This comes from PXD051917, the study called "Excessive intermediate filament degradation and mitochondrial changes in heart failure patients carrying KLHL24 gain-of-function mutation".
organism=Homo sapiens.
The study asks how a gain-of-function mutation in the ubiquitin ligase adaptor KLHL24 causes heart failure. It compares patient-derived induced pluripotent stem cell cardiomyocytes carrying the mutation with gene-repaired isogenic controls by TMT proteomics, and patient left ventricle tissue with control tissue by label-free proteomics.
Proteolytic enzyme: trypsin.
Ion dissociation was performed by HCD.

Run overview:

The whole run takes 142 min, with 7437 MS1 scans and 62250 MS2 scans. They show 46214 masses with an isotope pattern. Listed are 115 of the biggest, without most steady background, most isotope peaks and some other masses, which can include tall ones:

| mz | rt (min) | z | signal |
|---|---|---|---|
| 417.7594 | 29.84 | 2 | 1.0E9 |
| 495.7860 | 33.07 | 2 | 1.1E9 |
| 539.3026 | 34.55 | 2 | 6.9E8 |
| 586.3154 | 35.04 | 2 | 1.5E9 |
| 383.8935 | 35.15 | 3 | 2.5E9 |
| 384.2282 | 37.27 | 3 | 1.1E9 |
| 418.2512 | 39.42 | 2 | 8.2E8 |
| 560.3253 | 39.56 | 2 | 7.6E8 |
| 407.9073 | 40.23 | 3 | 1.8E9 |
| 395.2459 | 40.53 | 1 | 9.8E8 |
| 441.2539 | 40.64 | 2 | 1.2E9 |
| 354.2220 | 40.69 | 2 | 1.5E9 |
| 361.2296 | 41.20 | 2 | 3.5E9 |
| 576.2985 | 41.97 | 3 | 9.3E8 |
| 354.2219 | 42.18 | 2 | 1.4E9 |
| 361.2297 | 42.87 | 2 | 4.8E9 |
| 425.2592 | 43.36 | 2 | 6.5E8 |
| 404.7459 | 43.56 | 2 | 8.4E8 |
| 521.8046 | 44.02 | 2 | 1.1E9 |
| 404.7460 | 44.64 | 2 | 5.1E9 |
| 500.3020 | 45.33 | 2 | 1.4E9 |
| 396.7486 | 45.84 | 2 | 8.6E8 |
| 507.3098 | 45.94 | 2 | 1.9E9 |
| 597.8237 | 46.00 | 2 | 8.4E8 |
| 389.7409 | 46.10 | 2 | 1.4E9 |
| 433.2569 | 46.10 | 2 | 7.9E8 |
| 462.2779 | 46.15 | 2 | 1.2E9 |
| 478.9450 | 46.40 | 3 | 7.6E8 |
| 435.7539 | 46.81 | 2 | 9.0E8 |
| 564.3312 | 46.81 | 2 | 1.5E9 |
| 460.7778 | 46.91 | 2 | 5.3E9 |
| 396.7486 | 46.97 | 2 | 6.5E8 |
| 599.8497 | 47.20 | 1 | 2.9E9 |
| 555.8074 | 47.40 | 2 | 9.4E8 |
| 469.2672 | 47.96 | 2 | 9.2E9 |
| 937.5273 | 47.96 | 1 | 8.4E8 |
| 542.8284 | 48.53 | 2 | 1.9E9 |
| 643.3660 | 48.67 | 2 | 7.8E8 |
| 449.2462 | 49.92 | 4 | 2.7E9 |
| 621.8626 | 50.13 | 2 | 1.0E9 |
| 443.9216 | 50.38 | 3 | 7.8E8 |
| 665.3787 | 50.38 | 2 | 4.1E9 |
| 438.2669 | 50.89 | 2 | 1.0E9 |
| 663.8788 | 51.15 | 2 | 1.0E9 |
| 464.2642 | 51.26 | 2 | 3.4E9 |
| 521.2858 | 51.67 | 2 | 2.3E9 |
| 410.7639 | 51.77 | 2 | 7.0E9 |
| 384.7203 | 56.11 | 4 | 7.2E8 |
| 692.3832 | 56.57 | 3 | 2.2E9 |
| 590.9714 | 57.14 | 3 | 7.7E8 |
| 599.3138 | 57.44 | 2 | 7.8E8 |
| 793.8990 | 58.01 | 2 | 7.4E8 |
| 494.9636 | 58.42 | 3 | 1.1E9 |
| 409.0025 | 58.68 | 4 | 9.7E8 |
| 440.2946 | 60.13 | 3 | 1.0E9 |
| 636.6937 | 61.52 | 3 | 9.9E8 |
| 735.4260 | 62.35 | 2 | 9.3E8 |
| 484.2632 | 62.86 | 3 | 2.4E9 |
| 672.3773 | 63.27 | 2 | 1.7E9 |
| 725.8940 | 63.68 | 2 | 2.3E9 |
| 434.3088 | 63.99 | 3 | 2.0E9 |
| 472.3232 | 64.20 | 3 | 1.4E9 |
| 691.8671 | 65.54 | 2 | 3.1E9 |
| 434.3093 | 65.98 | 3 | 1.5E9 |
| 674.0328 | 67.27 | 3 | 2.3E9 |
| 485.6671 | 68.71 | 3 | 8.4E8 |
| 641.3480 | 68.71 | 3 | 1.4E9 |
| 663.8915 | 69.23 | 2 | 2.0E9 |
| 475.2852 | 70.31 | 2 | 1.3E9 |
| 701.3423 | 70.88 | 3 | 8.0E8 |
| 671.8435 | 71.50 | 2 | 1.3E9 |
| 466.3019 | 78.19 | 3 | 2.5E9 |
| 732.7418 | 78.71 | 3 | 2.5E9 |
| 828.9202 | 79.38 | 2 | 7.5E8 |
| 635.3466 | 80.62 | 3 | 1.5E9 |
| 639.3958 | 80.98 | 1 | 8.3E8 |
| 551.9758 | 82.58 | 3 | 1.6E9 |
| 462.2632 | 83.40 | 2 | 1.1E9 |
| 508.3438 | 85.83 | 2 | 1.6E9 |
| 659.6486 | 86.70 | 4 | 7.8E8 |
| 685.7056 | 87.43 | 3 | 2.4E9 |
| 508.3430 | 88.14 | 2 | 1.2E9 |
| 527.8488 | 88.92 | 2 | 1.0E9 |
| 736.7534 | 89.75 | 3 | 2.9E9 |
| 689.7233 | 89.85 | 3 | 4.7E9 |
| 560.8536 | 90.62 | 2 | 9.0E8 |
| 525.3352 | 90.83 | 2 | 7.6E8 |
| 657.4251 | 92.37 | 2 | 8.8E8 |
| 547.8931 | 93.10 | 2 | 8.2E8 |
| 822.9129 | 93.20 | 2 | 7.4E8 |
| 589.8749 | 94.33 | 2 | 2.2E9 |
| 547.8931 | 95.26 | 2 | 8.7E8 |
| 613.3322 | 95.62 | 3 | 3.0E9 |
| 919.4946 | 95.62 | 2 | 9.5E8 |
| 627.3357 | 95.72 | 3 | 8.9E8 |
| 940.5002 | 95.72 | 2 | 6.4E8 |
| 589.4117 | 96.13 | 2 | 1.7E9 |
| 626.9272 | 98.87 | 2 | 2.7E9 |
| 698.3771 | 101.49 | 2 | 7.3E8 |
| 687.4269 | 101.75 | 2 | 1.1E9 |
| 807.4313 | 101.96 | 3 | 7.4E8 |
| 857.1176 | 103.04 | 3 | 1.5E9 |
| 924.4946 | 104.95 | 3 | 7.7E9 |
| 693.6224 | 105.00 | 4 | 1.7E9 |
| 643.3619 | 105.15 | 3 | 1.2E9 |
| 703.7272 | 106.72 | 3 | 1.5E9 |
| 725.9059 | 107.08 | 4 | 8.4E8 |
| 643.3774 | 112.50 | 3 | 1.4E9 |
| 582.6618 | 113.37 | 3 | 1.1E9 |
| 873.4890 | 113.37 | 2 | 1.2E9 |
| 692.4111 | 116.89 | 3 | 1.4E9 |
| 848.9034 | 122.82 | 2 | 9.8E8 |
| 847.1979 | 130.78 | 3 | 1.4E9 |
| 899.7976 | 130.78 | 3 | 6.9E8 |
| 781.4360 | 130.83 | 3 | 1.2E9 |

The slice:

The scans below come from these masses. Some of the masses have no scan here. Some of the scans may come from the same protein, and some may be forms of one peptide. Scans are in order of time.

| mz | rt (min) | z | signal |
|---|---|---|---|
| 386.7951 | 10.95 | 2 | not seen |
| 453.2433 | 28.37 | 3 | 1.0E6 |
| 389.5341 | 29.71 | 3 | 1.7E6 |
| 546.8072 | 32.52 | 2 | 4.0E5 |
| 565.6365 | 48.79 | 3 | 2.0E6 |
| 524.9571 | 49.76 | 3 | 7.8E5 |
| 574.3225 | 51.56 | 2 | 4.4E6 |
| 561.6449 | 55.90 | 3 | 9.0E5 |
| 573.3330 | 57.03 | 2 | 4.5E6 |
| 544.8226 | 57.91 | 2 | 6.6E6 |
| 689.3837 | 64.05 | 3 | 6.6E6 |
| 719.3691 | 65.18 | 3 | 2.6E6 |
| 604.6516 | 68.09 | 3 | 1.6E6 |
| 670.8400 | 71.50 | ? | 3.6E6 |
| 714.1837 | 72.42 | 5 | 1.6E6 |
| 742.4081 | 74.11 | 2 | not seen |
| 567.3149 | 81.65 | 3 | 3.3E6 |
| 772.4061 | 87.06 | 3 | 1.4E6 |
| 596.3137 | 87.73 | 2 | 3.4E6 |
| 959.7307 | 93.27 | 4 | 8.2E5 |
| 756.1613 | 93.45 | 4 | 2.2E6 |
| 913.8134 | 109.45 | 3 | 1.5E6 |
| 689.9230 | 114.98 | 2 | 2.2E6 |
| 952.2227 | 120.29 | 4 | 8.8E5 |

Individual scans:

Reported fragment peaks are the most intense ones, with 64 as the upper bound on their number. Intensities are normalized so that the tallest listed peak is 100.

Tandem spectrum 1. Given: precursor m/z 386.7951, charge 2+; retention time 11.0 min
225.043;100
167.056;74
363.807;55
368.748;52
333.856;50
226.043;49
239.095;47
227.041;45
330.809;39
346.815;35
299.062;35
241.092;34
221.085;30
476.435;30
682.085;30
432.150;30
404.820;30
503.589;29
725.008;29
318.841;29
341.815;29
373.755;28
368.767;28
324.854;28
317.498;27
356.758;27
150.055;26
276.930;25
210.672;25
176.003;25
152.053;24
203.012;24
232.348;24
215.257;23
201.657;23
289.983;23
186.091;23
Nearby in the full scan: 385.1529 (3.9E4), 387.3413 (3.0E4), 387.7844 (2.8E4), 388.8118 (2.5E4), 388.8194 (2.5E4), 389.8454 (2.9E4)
Ion assignments: nothing assigned
Shortlist: no peptide assigned

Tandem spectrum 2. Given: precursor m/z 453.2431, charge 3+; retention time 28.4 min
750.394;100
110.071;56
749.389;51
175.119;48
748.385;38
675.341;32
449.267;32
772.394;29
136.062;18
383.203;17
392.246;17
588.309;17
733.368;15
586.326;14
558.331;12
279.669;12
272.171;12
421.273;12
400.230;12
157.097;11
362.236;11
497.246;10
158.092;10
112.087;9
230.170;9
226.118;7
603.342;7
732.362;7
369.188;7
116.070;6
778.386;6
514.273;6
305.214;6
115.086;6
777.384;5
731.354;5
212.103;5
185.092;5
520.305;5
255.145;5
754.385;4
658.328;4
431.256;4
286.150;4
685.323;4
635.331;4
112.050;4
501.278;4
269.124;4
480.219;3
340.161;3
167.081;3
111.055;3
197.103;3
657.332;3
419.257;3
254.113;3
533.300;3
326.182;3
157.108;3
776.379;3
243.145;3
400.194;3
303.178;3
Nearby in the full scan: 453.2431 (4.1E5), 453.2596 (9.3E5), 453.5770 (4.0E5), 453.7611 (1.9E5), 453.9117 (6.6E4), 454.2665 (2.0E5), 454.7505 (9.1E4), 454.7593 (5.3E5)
Ion assignments: y(1) 175.119, y(2) 303.178, y(3) 400.230, y(4) 501.278, y(5) 588.309, y(6) 675.341, y(7) 772.394, b(1) 362.236, b(2) 449.267, b(3) 586.326, y(1)-H2O 157.108, y(1)-NH3 158.092, y(2)-NH3 286.150, y(3)-NH3 383.203, y(6)-H2O 657.332, y(7)-H2O 754.385, b(2)-H2O 431.256, a(2) 421.273, a(3) 558.331, internal PS-CO 157.097, internal PS-H2O 167.081, internal PS 185.092, internal PQ 226.118, immonium H 110.071, immonium R-NH3 112.087, whole tag 305.214
Shortlist: {"(tmtpro)-GSHPSSTPQR": "99%"}

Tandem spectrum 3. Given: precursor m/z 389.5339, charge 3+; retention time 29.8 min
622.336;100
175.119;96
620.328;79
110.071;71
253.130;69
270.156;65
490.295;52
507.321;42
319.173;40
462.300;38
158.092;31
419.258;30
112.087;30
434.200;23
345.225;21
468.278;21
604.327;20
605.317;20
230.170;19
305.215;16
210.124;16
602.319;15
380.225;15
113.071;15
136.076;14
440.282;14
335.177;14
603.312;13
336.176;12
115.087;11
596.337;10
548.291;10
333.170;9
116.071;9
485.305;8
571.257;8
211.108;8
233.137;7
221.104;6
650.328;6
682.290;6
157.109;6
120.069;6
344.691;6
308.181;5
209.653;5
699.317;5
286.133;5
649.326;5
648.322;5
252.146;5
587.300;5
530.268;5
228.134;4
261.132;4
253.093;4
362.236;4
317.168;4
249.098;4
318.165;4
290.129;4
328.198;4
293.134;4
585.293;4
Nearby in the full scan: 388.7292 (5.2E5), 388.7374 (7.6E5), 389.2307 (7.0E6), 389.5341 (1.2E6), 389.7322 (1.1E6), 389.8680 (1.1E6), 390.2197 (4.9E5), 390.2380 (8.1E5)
Ion assignments: y(1) 175.119, y(3) 319.173, y(4) 434.200, y(5) 571.257, y(5) 2+ 286.133, y(6) 699.317, b(1) 468.278, b(2) 596.337, y(1)-H2O 157.109, y(1)-NH3 158.092, y(6)-NH3 682.290, a(1) 440.282, immonium H 110.071, immonium R-NH3 112.087, immonium Y 136.076, whole tag 305.215
Shortlist: {"(tmtpro)-YQHDGSR": "98%"}

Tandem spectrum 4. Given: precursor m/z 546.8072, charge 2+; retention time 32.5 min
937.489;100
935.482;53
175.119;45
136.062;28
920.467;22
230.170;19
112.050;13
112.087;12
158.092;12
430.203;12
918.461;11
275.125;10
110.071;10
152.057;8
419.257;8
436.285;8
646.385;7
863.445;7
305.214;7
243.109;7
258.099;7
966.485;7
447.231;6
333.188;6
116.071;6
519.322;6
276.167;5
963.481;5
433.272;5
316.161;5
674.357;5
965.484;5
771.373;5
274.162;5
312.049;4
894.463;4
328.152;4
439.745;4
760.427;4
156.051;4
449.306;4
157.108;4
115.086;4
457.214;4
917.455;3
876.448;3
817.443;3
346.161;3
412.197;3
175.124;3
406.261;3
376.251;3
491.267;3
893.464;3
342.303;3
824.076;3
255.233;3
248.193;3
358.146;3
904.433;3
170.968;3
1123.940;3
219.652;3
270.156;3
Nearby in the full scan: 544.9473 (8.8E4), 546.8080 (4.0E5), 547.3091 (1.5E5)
Ion assignments: y(1) 175.119, y(2) 276.167, y(3) 333.188, y(4) 447.231, y(6) 674.357, b(1) 419.257, b(3) 646.385, b(4) 760.427, b(5) 817.443, y(1)-H2O 157.108, y(1)-NH3 158.092, y(3)-NH3 316.161, y(4)-NH3 430.203, a(2) 519.322, immonium R-NH3 112.087, whole tag 305.214
Shortlist: {"(tmtpro)-NQVNGTR": "98%"}

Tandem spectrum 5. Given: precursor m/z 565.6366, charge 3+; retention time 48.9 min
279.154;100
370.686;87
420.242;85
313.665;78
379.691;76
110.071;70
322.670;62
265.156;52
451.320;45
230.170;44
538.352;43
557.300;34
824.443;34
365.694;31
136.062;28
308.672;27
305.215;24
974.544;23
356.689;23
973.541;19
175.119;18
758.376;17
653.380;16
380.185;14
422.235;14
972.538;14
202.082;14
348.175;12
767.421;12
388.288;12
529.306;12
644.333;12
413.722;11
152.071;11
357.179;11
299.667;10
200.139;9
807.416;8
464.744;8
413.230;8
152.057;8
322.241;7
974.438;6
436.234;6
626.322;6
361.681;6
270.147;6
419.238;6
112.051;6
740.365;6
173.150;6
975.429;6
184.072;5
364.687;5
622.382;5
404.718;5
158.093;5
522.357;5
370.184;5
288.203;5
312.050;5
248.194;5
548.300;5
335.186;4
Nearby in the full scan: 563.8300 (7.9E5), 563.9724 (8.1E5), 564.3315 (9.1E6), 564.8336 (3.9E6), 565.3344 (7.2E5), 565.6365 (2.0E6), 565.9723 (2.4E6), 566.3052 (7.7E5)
Ion assignments: y(1) 451.320, y(2) 538.352, y(3) 653.380, y(4) 767.421, y(5) 824.443, b(1) 420.242, b(2) 557.300, b(2) 2+ 279.154, b(3) 644.333, b(3) 2+ 322.670, b(4) 758.376, b(4) 2+ 379.691, b(5) 2+ 436.234, b(6) 2+ 464.744, y(5)-NH3 807.416, b(2)-H2O 2+ 270.147, b(3)-H2O 626.322, b(3)-H2O 2+ 313.665, b(4)-H2O 740.365, b(4)-H2O 2+ 370.686, a(2) 529.306, internal SN-H2O 184.072, internal SN 202.082, immonium H 110.071, whole tag 305.215
Shortlist: {"(tmtpro)-DHSNIGNDSK(tmtpro)": "99%"}

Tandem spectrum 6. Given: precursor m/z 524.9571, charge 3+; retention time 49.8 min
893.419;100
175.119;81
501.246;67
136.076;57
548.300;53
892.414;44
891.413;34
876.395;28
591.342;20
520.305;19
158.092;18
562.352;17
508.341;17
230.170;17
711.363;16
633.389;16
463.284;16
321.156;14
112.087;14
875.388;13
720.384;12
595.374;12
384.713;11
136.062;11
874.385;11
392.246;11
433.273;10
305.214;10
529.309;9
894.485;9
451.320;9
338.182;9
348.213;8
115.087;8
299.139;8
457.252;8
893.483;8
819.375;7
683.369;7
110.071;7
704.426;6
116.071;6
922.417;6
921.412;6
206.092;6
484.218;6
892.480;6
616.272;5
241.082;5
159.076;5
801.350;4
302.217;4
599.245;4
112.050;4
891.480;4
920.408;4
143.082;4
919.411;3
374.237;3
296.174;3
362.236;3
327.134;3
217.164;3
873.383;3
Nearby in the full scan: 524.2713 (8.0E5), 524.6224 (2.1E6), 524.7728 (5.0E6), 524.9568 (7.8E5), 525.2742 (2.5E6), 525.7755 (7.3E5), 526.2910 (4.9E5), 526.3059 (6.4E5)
Ion assignments: y(1) 451.320, y(2) 508.341, y(3) 595.374, b(1) 392.246, b(2) 520.305, b(3) 591.342, b(4) 720.384, whole tag 305.214
Shortlist: {"(tmtpro)-SQAEEGASGK(tmtpro) as its M+1 isotope": "90%"}

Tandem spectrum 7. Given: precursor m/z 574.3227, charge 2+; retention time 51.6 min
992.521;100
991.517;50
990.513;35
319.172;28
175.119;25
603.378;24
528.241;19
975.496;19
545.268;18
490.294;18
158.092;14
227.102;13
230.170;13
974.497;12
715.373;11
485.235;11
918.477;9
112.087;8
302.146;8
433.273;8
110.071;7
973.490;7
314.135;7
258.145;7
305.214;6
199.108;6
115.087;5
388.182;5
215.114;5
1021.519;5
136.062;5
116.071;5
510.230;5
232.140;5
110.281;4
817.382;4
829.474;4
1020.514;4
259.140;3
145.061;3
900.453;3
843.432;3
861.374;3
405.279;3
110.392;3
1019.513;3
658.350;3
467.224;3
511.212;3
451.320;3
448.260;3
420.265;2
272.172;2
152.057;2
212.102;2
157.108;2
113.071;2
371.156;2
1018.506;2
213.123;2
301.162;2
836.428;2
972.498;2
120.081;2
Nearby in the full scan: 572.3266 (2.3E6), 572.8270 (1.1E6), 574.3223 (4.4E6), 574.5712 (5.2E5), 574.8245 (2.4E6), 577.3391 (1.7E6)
Ion assignments: y(1) 175.119, y(2) 232.140, y(3) 319.172, y(5) 545.268, y(6) 658.350, y(7) 715.373, b(1) 433.273, b(2) 490.294, b(3) 603.378, b(5) 829.474, y(1)-H2O 157.108, y(1)-NH3 158.092, y(2)-NH3 215.114, y(3)-H2O 301.162, y(3)-NH3 302.146, y(5)-NH3 528.241, a(1) 405.279, internal PES 314.135, internal PESG 371.156, immonium R-NH3 112.087, whole tag 305.214
Shortlist: {"(tmtpro)-QGLPESGR": "99%"}

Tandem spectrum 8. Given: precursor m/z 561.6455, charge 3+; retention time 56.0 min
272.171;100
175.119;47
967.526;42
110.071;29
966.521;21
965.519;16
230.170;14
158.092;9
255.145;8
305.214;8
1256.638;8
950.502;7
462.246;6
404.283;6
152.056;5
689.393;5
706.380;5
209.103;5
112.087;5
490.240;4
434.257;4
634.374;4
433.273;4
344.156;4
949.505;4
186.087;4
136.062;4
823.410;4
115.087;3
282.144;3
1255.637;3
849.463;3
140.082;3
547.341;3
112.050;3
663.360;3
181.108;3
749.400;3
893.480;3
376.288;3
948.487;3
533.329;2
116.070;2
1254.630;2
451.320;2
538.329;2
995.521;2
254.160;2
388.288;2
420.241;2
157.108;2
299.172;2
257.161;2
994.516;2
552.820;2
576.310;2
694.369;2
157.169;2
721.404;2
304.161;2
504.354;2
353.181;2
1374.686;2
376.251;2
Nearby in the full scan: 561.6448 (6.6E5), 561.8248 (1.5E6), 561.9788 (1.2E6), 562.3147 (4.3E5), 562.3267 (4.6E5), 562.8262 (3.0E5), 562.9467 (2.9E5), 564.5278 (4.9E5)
Ion assignments: y(1) 175.119, y(2) 272.171, b(1) 404.283, b(2) 533.329, b(3) 634.374, b(4) 749.400, b(7) 2+ 706.380, y(1)-H2O 157.108, y(1)-NH3 158.092, y(2)-H2O 254.160, y(2)-NH3 255.145, a(1) 376.288, a(4) 721.404, internal DK(tmtpro)D 663.360, immonium R-NH3 112.087, whole tag 305.214
Shortlist: {"(tmtpro)-VETDK(tmtpro)DDPR": "80%", "other": "20%"}

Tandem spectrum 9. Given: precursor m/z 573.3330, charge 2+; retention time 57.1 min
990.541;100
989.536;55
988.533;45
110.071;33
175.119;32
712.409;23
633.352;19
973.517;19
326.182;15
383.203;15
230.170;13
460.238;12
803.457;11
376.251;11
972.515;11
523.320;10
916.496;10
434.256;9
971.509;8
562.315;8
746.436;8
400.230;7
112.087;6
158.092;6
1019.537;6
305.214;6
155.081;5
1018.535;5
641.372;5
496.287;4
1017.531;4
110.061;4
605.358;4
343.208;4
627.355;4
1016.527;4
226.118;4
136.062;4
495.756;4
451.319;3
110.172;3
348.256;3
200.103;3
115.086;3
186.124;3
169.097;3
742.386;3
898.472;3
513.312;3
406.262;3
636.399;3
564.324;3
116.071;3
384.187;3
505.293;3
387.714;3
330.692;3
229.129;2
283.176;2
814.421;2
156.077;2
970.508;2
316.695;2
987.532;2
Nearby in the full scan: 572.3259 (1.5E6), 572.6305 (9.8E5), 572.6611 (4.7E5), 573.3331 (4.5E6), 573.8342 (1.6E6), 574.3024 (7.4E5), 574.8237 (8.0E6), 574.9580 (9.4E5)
Ion assignments: y(1) 175.119, y(3) 343.208, y(4) 400.230, y(5) 513.312, y(7) 641.372, y(8) 712.409, b(1) 434.256, b(2) 505.293, b(3) 562.315, b(4) 633.352, b(5) 746.436, b(6) 803.457, y(1)-NH3 158.092, y(2)-NH3 229.129, y(3)-NH3 326.182, y(4)-NH3 383.203, y(5)-NH3 496.287, a(1) 406.262, a(4) 605.358, p-H2O 2+ 564.324, internal AGA 200.103, internal GPA 226.118, immonium R-NH3 112.087, whole tag 305.214
Shortlist: {"(tmtpro)-EAGALGPAR": "99%"}

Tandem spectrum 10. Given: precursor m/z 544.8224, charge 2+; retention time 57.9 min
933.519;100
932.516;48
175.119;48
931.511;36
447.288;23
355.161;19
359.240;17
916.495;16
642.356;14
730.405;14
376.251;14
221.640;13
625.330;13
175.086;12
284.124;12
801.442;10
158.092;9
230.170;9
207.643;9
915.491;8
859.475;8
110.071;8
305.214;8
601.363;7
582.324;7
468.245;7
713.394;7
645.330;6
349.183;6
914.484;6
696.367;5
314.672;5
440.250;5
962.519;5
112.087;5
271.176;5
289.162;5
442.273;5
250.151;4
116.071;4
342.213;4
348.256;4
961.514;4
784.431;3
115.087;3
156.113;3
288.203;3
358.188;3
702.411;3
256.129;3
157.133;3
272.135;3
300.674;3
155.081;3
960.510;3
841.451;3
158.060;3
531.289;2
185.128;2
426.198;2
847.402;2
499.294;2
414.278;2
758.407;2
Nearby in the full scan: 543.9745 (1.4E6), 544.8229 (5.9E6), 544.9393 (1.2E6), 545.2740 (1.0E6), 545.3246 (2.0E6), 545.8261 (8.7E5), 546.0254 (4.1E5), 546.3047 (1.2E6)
Ion assignments: y(1) 175.119, y(2) 288.203, y(3) 359.240, y(6) 642.356, y(7) 713.394, b(1) 376.251, b(2) 447.288, b(4) 601.363, b(5) 730.405, b(6) 801.442, y(1)-NH3 158.092, y(2)-NH3 271.176, y(3)-NH3 342.213, y(6)-NH3 625.330, y(7)-NH3 696.367, a(1) 348.256, a(5) 702.411, internal PGE 284.124, internal APGE 355.161, internal PGEAL 468.245, immonium R-NH3 112.087, whole tag 305.214
Shortlist: {"(tmtpro)-AAPGEALR": "99%"}

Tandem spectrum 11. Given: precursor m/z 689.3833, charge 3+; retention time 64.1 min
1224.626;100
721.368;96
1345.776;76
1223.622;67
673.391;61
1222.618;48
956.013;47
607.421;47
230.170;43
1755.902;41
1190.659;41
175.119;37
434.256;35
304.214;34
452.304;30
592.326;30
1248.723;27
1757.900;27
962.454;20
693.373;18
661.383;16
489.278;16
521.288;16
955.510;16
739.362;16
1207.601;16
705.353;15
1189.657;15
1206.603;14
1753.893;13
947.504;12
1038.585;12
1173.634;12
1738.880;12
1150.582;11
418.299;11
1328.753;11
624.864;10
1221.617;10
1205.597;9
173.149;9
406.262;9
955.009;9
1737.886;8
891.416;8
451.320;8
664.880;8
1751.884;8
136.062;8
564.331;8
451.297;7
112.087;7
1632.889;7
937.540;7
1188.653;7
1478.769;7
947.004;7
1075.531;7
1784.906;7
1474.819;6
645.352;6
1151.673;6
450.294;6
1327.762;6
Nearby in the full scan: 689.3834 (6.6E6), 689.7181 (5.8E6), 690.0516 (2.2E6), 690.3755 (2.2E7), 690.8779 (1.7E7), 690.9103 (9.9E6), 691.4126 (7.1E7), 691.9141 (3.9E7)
Ion assignments: y(1) 175.119, y(2) 607.421, y(2) 2+ 304.214, y(5) 937.540, y(6) 1038.585, y(7) 1151.673, y(8) 1248.723, y(8) 2+ 624.864, y(9) 1345.776, y(9) 2+ 673.391, y(10) 1474.819, y(12) 1632.889, b(1) 434.256, b(2) 521.288, b(3) 592.326, b(4) 721.368, y(9)-H2O 1327.762, y(9)-NH3 1328.753, y(9)-NH3 2+ 664.880, a(1) 406.262, a(3) 564.331, a(4) 693.373, immonium R-NH3 112.087
Shortlist: {"(tmtpro)-ESAEPPLTQSDK(tmtpro)R": "99%"}
Likely interfering peptide: (tmtpro)-LAGESESNLR (2+, m/z 690.38): y(4) 489.278, y(6) 705.353, y(8) 891.416, y(9) 962.454

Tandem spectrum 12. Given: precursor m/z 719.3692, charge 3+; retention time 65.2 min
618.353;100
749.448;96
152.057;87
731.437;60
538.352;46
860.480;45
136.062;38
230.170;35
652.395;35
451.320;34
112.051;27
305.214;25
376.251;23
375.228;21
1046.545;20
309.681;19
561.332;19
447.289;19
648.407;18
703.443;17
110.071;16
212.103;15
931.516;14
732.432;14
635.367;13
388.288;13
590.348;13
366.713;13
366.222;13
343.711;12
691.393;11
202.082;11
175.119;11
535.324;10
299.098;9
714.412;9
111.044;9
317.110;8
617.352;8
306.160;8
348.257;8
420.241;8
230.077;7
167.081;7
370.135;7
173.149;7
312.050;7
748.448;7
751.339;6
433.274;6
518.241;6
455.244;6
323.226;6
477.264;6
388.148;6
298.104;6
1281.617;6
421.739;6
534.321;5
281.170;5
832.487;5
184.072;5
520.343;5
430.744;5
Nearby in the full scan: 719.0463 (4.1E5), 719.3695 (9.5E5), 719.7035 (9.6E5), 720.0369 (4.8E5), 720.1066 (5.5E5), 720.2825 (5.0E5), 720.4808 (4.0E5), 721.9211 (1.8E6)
Ion assignments: y(1) 451.320, y(2) 538.352, y(3) 652.395, y(4) 749.448, y(4) 2+ 375.228, y(5) 2+ 455.244, b(1) 376.251, b(2) 447.289, b(3) 561.332, b(4) 618.353, b(5) 731.437, b(6) 860.480, b(7) 931.516, b(8) 1046.545, y(2)-H2O 520.343, y(3)-NH3 635.367, y(4)-H2O 2+ 366.222, y(4)-NH3 2+ 366.713, b(5)-NH3 714.412, a(1) 348.257, a(5) 703.443, a(6) 832.487, internal NS-H2O 184.072, internal NS 202.082, internal PN 212.103, internal DN 230.077, internal DNS-H2O 299.098, internal DNS 317.110, internal ADNS 388.148, whole tag 305.214
Shortlist: {"(tmtpro)-AANGLEADNSC(cam)PNSK(tmtpro)": "99%"}

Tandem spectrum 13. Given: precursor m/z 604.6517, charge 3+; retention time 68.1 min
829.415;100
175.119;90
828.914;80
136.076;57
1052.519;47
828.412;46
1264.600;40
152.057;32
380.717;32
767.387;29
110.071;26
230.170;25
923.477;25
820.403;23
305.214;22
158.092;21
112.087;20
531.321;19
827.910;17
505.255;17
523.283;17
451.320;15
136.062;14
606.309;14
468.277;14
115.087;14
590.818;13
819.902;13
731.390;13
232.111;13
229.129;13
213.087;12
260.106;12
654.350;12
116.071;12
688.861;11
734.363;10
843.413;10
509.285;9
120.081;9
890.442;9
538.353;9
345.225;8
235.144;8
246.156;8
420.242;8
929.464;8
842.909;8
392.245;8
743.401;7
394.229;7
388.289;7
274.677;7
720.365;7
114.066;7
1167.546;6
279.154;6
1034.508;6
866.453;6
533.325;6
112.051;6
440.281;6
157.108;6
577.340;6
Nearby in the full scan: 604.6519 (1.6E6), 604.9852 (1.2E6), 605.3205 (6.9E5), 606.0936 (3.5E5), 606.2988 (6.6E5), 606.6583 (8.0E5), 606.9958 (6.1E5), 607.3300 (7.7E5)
Ion assignments: y(1) 175.119, y(2) 246.156, y(3) 345.225, y(4) 505.255, y(6) 767.387, y(7) 866.453, y(8) 923.477, y(9) 1052.519, y(10) 1167.546, y(11) 1264.600, b(1) 392.245, b(2) 2+ 274.677, b(4) 2+ 380.717, b(7) 2+ 523.283, b(9) 2+ 654.350, b(10) 2+ 734.363, y(1)-H2O 157.108, y(1)-NH3 158.092, y(2)-NH3 229.129, y(9)-H2O 1034.508, b(2)-NH3 531.321, b(4)-NH3 743.401, b(6)-NH3 929.464, internal PD 213.087, internal VC(cam)-CO 232.111, internal VC(cam) 260.106, immonium R-NH3 112.087, immonium Y 136.076, whole tag 305.214
Shortlist: {"(tmtpro)-SRPDEGVYVC(cam)VAR": "99%"}

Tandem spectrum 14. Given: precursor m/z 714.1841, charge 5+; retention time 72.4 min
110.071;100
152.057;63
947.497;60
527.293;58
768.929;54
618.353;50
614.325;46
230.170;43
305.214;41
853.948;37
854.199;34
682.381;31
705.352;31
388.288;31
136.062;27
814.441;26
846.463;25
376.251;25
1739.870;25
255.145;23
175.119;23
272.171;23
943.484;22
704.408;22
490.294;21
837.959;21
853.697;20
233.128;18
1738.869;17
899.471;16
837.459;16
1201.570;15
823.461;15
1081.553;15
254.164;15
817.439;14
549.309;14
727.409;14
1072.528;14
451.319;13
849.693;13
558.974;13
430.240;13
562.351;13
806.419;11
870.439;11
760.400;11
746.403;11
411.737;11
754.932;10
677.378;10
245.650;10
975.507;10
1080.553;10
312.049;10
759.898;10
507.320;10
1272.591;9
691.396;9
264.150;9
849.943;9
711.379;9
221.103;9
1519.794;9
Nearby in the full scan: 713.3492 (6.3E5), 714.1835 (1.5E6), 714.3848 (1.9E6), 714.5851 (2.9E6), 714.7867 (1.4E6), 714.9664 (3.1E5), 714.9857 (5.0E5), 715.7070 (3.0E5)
Ion assignments: y(1) 175.119, y(2) 272.171, y(4) 430.240, y(5) 527.293, y(5) 2+ 264.150, y(6) 614.325, y(7) 727.409, y(8) 814.441, y(9) 943.484, y(10) 1072.528, y(11) 1201.570, y(12) 2+ 817.439, y(14) 2+ 947.497, y(16) 2+ 1080.553, b(1) 376.251, b(2) 490.294, b(3) 618.353, b(5) 846.463, b(6) 975.507, b(7) 2+ 704.408, b(8) 2+ 768.929, b(9) 2+ 837.459, y(2)-NH3 255.145, internal EK(tmtpro) 562.351, internal DEK(tmtpro) 677.378, internal EK(tmtpro)E 691.396, internal DEK(tmtpro)E 806.419, immonium H 110.071, whole tag 305.214, b(9) 2+ isotope 837.959
Shortlist: {"(tmtpro)-ANQIDEK(tmtpro)EHPYK(tmtpro)EEESISPGTPR": "99%"}

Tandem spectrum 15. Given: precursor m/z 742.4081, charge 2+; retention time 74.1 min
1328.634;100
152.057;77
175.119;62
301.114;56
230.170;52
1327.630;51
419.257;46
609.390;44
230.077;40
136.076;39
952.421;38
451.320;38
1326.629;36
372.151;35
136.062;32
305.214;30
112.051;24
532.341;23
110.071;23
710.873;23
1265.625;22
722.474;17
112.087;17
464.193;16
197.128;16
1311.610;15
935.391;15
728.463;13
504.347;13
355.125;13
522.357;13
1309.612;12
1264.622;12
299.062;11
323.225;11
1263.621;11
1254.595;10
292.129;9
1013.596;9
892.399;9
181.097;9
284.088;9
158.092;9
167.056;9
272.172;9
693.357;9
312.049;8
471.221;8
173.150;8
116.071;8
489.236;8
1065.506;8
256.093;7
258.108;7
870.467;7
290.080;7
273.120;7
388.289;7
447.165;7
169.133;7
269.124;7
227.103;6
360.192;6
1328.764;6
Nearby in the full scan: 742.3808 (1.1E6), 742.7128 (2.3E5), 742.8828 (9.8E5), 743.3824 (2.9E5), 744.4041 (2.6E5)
Ion assignments: y(1) 451.320, y(2) 522.357, y(3) 609.390, y(4) 722.474, y(6) 1013.596, b(2) 230.077, b(3) 301.114, b(4) 372.151, b(5) 471.221, y(2)-H2O 504.347, b(3)-NH3 284.088, b(4)-NH3 355.125, a(3) 273.120, internal DAA 258.108, immonium Y 136.076, whole tag 305.214
Shortlist: {"NDAAVYQISAK(tmtpro)": "99%"}

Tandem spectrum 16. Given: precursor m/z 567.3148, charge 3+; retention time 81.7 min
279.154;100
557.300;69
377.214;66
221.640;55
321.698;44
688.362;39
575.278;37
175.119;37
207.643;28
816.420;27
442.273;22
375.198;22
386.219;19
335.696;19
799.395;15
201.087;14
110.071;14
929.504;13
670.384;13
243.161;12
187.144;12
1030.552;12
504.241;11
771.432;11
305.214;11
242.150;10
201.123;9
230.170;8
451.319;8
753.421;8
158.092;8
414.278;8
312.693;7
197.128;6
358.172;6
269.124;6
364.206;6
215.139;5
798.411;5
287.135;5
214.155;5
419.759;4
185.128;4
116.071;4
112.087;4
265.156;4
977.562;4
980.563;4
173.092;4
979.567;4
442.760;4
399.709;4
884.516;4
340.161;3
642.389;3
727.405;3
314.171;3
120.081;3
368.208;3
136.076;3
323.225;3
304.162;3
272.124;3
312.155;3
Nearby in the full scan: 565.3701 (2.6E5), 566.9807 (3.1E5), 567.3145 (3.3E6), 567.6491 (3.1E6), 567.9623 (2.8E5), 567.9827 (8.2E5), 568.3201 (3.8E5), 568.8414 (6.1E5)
Ion assignments: y(1) 175.119, y(2) 304.162, y(3) 375.198, y(4) 504.241, y(5) 575.278, y(6) 688.362, y(7) 816.420, y(8) 929.504, y(9) 1030.552, b(1) 442.273, b(1) 2+ 221.640, b(2) 557.300, b(2) 2+ 279.154, b(3) 670.384, b(3) 2+ 335.696, b(4) 771.432, b(4) 2+ 386.219, b(5) 884.516, b(5) 2+ 442.760, y(1)-NH3 158.092, y(2)-NH3 287.135, y(3)-NH3 358.172, y(7)-H2O 798.411, y(7)-NH3 799.395, y(7)-H2O 2+ 399.709, b(4)-H2O 753.421, b(4)-H2O 2+ 377.214, a(1) 414.278, a(3) 642.389, internal AE-CO 173.092, internal LA 185.128, internal IT-CO 187.144, internal IT-H2O 197.128, internal AE 201.087, internal LQ-CO 214.155, internal IT 215.139, internal LQ 242.150, internal AEA 272.124, internal LAE 314.171, immonium H 110.071, immonium R-NH3 112.087, whole tag 305.214
Shortlist: {"(tmtpro)-HDITLQLAEAER": "99%"}

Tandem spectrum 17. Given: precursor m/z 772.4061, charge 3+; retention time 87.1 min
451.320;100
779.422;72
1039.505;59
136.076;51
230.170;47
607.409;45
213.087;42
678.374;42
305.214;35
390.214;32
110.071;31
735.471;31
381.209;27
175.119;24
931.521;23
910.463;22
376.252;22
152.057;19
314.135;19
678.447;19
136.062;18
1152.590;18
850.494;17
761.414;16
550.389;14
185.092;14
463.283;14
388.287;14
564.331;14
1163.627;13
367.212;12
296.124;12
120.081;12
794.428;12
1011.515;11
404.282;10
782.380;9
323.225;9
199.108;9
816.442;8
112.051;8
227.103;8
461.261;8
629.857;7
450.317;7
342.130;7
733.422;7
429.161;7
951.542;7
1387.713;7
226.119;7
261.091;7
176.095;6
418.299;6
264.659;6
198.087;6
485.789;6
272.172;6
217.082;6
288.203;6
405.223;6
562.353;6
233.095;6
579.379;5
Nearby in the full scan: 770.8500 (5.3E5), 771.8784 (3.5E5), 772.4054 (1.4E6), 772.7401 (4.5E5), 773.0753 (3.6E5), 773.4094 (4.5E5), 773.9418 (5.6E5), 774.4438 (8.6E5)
Ion assignments: y(1) 451.320, y(2) 550.389, y(3) 607.409, y(4) 678.447, y(5) 735.471, y(6) 850.494, y(7) 951.542, y(9) 1163.627, b(1) 376.252, b(2) 463.283, b(3) 564.331, b(4) 678.374, b(5) 779.422, b(6) 910.463, b(7) 1039.505, b(8) 1152.590, y(10)-H2O 2+ 629.857, b(5)-H2O 761.414, a(7) 1011.515, internal PD-CO 185.092, internal PD 213.087, internal DT 217.082, internal TM 233.095, internal ME 261.091, internal PDT-H2O 296.124, internal PDT 314.135, internal PDTN(deam) 429.161, whole tag 305.214
Shortlist: {"(tmtpro)-ASTNTMELPDTN(deam)GAGVK(tmtpro)": "99%"}

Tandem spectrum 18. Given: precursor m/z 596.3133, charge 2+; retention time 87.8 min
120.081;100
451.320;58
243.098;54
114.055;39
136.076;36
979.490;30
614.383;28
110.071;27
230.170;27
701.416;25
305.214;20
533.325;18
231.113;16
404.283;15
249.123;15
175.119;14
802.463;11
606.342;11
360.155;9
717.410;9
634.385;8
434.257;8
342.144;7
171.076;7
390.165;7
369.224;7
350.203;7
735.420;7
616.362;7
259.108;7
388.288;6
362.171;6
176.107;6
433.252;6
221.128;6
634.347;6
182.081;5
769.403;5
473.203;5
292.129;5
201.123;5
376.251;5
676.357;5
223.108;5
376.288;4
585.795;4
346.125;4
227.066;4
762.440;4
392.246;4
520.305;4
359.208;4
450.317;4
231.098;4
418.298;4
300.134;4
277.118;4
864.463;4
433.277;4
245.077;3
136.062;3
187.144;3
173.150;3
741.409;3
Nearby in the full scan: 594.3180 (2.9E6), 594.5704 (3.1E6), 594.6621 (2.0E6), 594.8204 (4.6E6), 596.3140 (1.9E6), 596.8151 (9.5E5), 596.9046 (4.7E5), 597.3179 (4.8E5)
Ion assignments: y(1) 451.320, y(2) 614.383, y(3) 701.416, y(4) 802.463, b(1) 114.055, b(2) 243.098, b(3) 390.165, b(4)-H2O 473.203, a(3) 362.171, internal FT-CO 221.128, internal FT-H2O 231.113, internal FT 249.123, internal EF-H2O 259.108, internal EF 277.118, immonium F 120.081, immonium Y 136.076, whole tag 305.214
Shortlist: {"(ac)-AEFTSYK(tmtpro)": "99%"}

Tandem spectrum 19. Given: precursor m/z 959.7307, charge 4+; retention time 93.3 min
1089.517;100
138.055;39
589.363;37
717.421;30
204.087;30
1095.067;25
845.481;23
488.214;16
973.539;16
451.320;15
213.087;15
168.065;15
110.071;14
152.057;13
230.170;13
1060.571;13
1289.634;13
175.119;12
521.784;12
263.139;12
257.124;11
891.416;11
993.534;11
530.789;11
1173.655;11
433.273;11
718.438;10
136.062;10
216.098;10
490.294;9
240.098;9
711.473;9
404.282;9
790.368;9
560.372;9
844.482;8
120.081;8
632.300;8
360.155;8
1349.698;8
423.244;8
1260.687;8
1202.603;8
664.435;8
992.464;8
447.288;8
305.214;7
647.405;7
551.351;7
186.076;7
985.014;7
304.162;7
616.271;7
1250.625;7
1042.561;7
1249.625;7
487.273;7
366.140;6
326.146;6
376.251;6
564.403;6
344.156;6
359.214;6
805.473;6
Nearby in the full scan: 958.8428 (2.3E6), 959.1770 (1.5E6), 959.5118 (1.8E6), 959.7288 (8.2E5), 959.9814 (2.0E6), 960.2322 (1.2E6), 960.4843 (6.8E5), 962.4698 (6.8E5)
Ion assignments: y(1) 175.119, y(2) 304.162, y(5) 632.300, y(7) 790.368, y(8) 891.416, y(9) 992.464, y(10) 1089.517, y(11) 1202.603, y(12) 1289.634, b(1) 433.273, b(2) 490.294, b(3) 589.363, b(4) 717.421, b(5) 845.481, b(6) 973.539, b(7) 1060.571, b(8) 1173.655, b(9) 1260.687, b(7)-H2O 1042.561, internal PD 213.087, internal QS 216.098, internal QQ 257.124, internal QQS-H2O 326.146, internal QQS 344.156, internal PDF 360.155, internal PDFQ 488.214, internal PDFQQ 616.271, immonium F 120.081, whole tag 305.214
Shortlist: {"(tmtpro)-QGVQQQSLSQQGSLSAPDFQQSLPTTSAAQEER": "99%"}

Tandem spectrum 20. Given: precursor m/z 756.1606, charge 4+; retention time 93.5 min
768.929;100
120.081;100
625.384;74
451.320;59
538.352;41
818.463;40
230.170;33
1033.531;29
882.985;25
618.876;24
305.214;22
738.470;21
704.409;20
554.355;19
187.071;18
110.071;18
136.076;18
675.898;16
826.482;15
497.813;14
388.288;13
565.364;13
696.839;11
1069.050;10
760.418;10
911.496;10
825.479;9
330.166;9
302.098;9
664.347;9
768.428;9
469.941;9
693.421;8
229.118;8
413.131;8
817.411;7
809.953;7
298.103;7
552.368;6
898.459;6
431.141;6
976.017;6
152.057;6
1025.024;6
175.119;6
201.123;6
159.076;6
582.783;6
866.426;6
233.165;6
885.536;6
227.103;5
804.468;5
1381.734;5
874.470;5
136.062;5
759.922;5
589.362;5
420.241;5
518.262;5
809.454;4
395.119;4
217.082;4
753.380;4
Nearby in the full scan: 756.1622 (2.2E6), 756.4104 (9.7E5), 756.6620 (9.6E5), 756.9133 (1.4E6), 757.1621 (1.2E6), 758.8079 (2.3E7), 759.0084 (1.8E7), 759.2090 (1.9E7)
Ion assignments: y(1) 451.320, y(2) 538.352, y(3) 625.384, y(4) 738.470, y(5) 885.536, b(3) 2+ 497.813, b(4) 2+ 554.355, b(5) 2+ 618.876, b(6) 2+ 675.898, b(7) 2+ 704.409, b(8) 2+ 768.929, b(9) 2+ 818.463, b(10) 2+ 882.985, b(11) 2+ 911.496, b(12) 2+ 976.017, b(13) 2+ 1033.531, b(14) 2+ 1069.050, b(8)-H2O 2+ 759.922, b(8)-NH3 2+ 760.418, b(9)-H2O 2+ 809.454, b(9)-NH3 2+ 809.953, b(10)-NH3 2+ 874.470, b(13)-NH3 2+ 1025.024, internal GE-CO 159.076, internal GE 187.071, internal LS 201.123, internal EV 229.118, internal GED 302.098, internal EGED 431.141, immonium F 120.081, whole tag 305.214
Shortlist: {"(tmtpro)-QK(tmtpro)ELENGEVEGEDAFLSSK(tmtpro)": "99%"}

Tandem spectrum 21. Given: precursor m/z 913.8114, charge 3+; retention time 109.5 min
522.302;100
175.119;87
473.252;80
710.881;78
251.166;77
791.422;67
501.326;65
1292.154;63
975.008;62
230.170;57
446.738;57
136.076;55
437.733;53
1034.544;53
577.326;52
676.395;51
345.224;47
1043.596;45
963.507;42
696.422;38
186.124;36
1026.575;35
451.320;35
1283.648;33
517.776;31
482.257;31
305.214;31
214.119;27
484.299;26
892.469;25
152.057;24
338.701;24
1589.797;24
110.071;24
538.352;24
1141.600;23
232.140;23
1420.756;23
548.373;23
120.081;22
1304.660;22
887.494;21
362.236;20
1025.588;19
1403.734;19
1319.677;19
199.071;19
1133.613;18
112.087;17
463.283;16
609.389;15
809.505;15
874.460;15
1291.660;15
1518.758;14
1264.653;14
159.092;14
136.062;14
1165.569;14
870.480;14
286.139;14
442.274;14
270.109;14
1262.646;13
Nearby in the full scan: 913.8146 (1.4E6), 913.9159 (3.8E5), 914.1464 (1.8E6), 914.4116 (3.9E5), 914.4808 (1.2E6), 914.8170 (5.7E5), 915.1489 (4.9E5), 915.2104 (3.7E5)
Ion assignments: y(1) 175.119, y(2) 232.140, y(3) 345.224, y(4) 501.326, y(4) 2+ 251.166, y(9) 1043.596, y(9) 2+ 522.302, y(12) 1420.756, y(12) 2+ 710.881, y(18) 2+ 975.008, b(1) 362.236, b(2) 463.283, b(4) 577.326, b(5) 676.395, b(6) 791.422, b(7) 892.469, b(8) 963.507, b(9) 1034.544, b(10) 1133.613, b(12) 1319.677, y(4)-NH3 484.299, y(9)-H2O 1025.588, y(9)-NH3 1026.575, y(10)-NH3 1141.600, y(11)-NH3 1304.660, y(12)-NH3 1403.734, y(13)-NH3 1518.758, y(14)-NH3 1589.797, b(7)-H2O 874.460, internal GGV 214.119, internal VAD 286.139, immonium R-NH3 112.087, immonium Y 136.076, whole tag 305.214
Shortlist: {"(tmtpro)-GTGGVDTAAVADVYDISNIDRIGR": "99%"}

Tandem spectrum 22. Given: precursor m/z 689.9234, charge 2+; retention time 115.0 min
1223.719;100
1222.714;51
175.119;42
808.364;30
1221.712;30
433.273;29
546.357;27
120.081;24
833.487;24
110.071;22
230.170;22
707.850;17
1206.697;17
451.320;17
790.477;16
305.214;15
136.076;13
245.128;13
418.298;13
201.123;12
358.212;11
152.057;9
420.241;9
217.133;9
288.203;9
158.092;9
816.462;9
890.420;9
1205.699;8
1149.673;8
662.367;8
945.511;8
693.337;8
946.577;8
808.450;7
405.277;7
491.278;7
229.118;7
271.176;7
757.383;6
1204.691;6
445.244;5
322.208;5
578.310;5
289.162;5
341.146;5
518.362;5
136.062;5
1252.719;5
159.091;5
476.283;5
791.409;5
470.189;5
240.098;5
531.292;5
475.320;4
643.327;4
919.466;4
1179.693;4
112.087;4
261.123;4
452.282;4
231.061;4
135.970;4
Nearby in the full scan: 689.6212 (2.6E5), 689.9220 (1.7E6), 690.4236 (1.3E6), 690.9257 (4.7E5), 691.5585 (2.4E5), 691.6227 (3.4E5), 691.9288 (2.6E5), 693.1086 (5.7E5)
Ion assignments: y(1) 175.119, y(2) 288.203, y(4) 476.283, y(7) 833.487, y(8) 946.577, b(1) 433.273, b(2) 546.357, b(4) 790.477, y(1)-NH3 158.092, y(2)-NH3 271.176, y(7)-NH3 816.462, a(1) 405.277, a(2) 518.362, internal LPF 358.212, internal PFLS 445.244, immonium R-NH3 112.087, immonium F 120.081, whole tag 305.214
Shortlist: {"(tmtpro)-QLPFLSTLR": "99%"}

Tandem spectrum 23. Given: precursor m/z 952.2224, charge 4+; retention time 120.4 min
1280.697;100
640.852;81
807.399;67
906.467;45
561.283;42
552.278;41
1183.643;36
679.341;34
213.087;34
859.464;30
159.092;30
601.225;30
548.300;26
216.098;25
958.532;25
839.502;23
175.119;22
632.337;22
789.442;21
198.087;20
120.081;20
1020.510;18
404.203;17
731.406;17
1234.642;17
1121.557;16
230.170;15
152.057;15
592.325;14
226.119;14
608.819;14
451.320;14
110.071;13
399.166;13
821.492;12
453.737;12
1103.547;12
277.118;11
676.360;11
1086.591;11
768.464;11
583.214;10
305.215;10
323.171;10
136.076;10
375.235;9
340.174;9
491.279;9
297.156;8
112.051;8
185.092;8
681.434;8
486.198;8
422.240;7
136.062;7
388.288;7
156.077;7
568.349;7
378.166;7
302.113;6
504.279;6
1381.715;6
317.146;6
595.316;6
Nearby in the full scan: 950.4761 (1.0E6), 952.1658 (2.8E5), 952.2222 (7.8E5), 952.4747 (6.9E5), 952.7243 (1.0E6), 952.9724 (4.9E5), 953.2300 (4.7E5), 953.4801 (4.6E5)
Ion assignments: y(1) 175.119, y(3) 375.235, y(4) 504.279, y(5) 632.337, y(6) 731.406, y(7) 859.464, y(8) 958.532, y(9) 1086.591, y(10) 1183.643, y(10) 2+ 592.325, y(11) 1280.697, y(11) 2+ 640.852, b(2) 491.279, b(3) 548.300, b(4) 679.341, b(5) 807.399, b(6) 906.467, b(7) 1020.510, b(8) 1121.557, b(9) 1234.642, b(10) 1381.715, b(8)-H2O 1103.547, internal PD-CO 185.092, internal NT-H2O 198.087, internal PD 213.087, internal NT 216.098, internal PQ 226.119, internal FE 277.118, internal DW 302.113, internal TSQ 317.146, internal PPQ 323.171, internal FET 378.166, internal PDW 399.166, internal PPQV 422.240, internal PDWS 486.198, internal PDWSD 601.225, immonium F 120.081, immonium W 159.092, whole tag 305.215
Shortlist: {"(tmtpro)-GEGMQVNTLFETSQVPDWSDPPQVQVQETVR": "99%"}

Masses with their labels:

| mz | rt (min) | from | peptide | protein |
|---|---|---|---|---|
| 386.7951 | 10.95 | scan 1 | unassigned | - |
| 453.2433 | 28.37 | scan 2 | (tmtpro)-GSHPSSTPQR | SPATA20 |
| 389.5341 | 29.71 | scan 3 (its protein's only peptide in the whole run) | (tmtpro)-YQHDGSR | BAMBI (rests on one peptide) |
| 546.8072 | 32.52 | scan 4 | (tmtpro)-NQVNGTR | PDE1C |
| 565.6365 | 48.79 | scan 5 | (tmtpro)-DHSNIGNDSK(tmtpro) | PDE1C |
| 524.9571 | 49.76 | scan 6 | (tmtpro)-SQAEEGASGK(tmtpro) as its M+1 isotope | PDE1C |
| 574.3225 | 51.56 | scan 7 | (tmtpro)-QGLPESGR | LUZP1 |
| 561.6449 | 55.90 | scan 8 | (tmtpro)-VETDK(tmtpro)DDPR (uncertain) | ROBO1 (or a close relative), if the peptide is right |
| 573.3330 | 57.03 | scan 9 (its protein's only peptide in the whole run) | (tmtpro)-EAGALGPAR | PTPRS (rests on one peptide) |
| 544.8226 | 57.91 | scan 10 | (tmtpro)-AAPGEALR | LUZP1 |
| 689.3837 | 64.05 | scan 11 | (tmtpro)-ESAEPPLTQSDK(tmtpro)R | ALPK2 |
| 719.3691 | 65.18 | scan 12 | (tmtpro)-AANGLEADNSC(cam)PNSK(tmtpro) | LUZP1 |
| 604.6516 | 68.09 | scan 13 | (tmtpro)-SRPDEGVYVC(cam)VAR | ROBO1 |
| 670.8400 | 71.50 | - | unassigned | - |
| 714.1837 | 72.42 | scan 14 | (tmtpro)-ANQIDEK(tmtpro)EHPYK(tmtpro)EEESISPGTPR | ALPK2 |
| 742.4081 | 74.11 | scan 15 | NDAAVYQISAK(tmtpro) | ALPK2 |
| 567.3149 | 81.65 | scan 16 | (tmtpro)-HDITLQLAEAER | LUZP1 |
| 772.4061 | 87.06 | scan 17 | (tmtpro)-ASTNTMELPDTN(deam)GAGVK(tmtpro) | LUZP1 |
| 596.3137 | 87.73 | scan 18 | (ac)-AEFTSYK(tmtpro) | LUZP1 |
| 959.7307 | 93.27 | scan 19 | (tmtpro)-QGVQQQSLSQQGSLSAPDFQQSLPTTSAAQEER | ALPK2 |
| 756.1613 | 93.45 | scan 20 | (tmtpro)-QK(tmtpro)ELENGEVEGEDAFLSSK(tmtpro) | LUZP1 |
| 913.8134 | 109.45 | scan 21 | (tmtpro)-GTGGVDTAAVADVYDISNIDRIGR | CKMT2 |
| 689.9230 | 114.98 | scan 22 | (tmtpro)-QLPFLSTLR | SPATA20 |
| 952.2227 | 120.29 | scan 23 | (tmtpro)-GEGMQVNTLFETSQVPDWSDPPQVQVQETVR | ALPK2 |

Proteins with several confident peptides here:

- Scans 2 and 22: 2 peptides of Spermatogenesis-associated protein 20 (SPATA20, Q8TB22). These scans cover residues 51-60 and 746-754 of its 786 residues.
- Scans 4, 5 and 6: 3 peptides of Dual specificity calcium/calmodulin-dependent 3',5'-cyclic nucleotide phosphodiesterase 1C (PDE1C, Q14123). These scans cover residues 554-563, 574-580 and 618-627 of its 709 residues.
- Scans 7, 10, 12, 16, 17, 18 and 20: 7 peptides of Leucine zipper protein 1 (LUZP1, Q86V48). These scans cover residues 2-8, 350-368, 584-598, 723-739, 808-815, 849-860 and 1052-1059 of its 1076 residues.
- Scans 11, 14, 15, 19 and 23: 5 peptides of Alpha-protein kinase 2 (ALPK2, Q86TB3). These scans cover residues 80-90, 137-159, 569-581, 632-662 and 1135-1167 of its 2170 residues.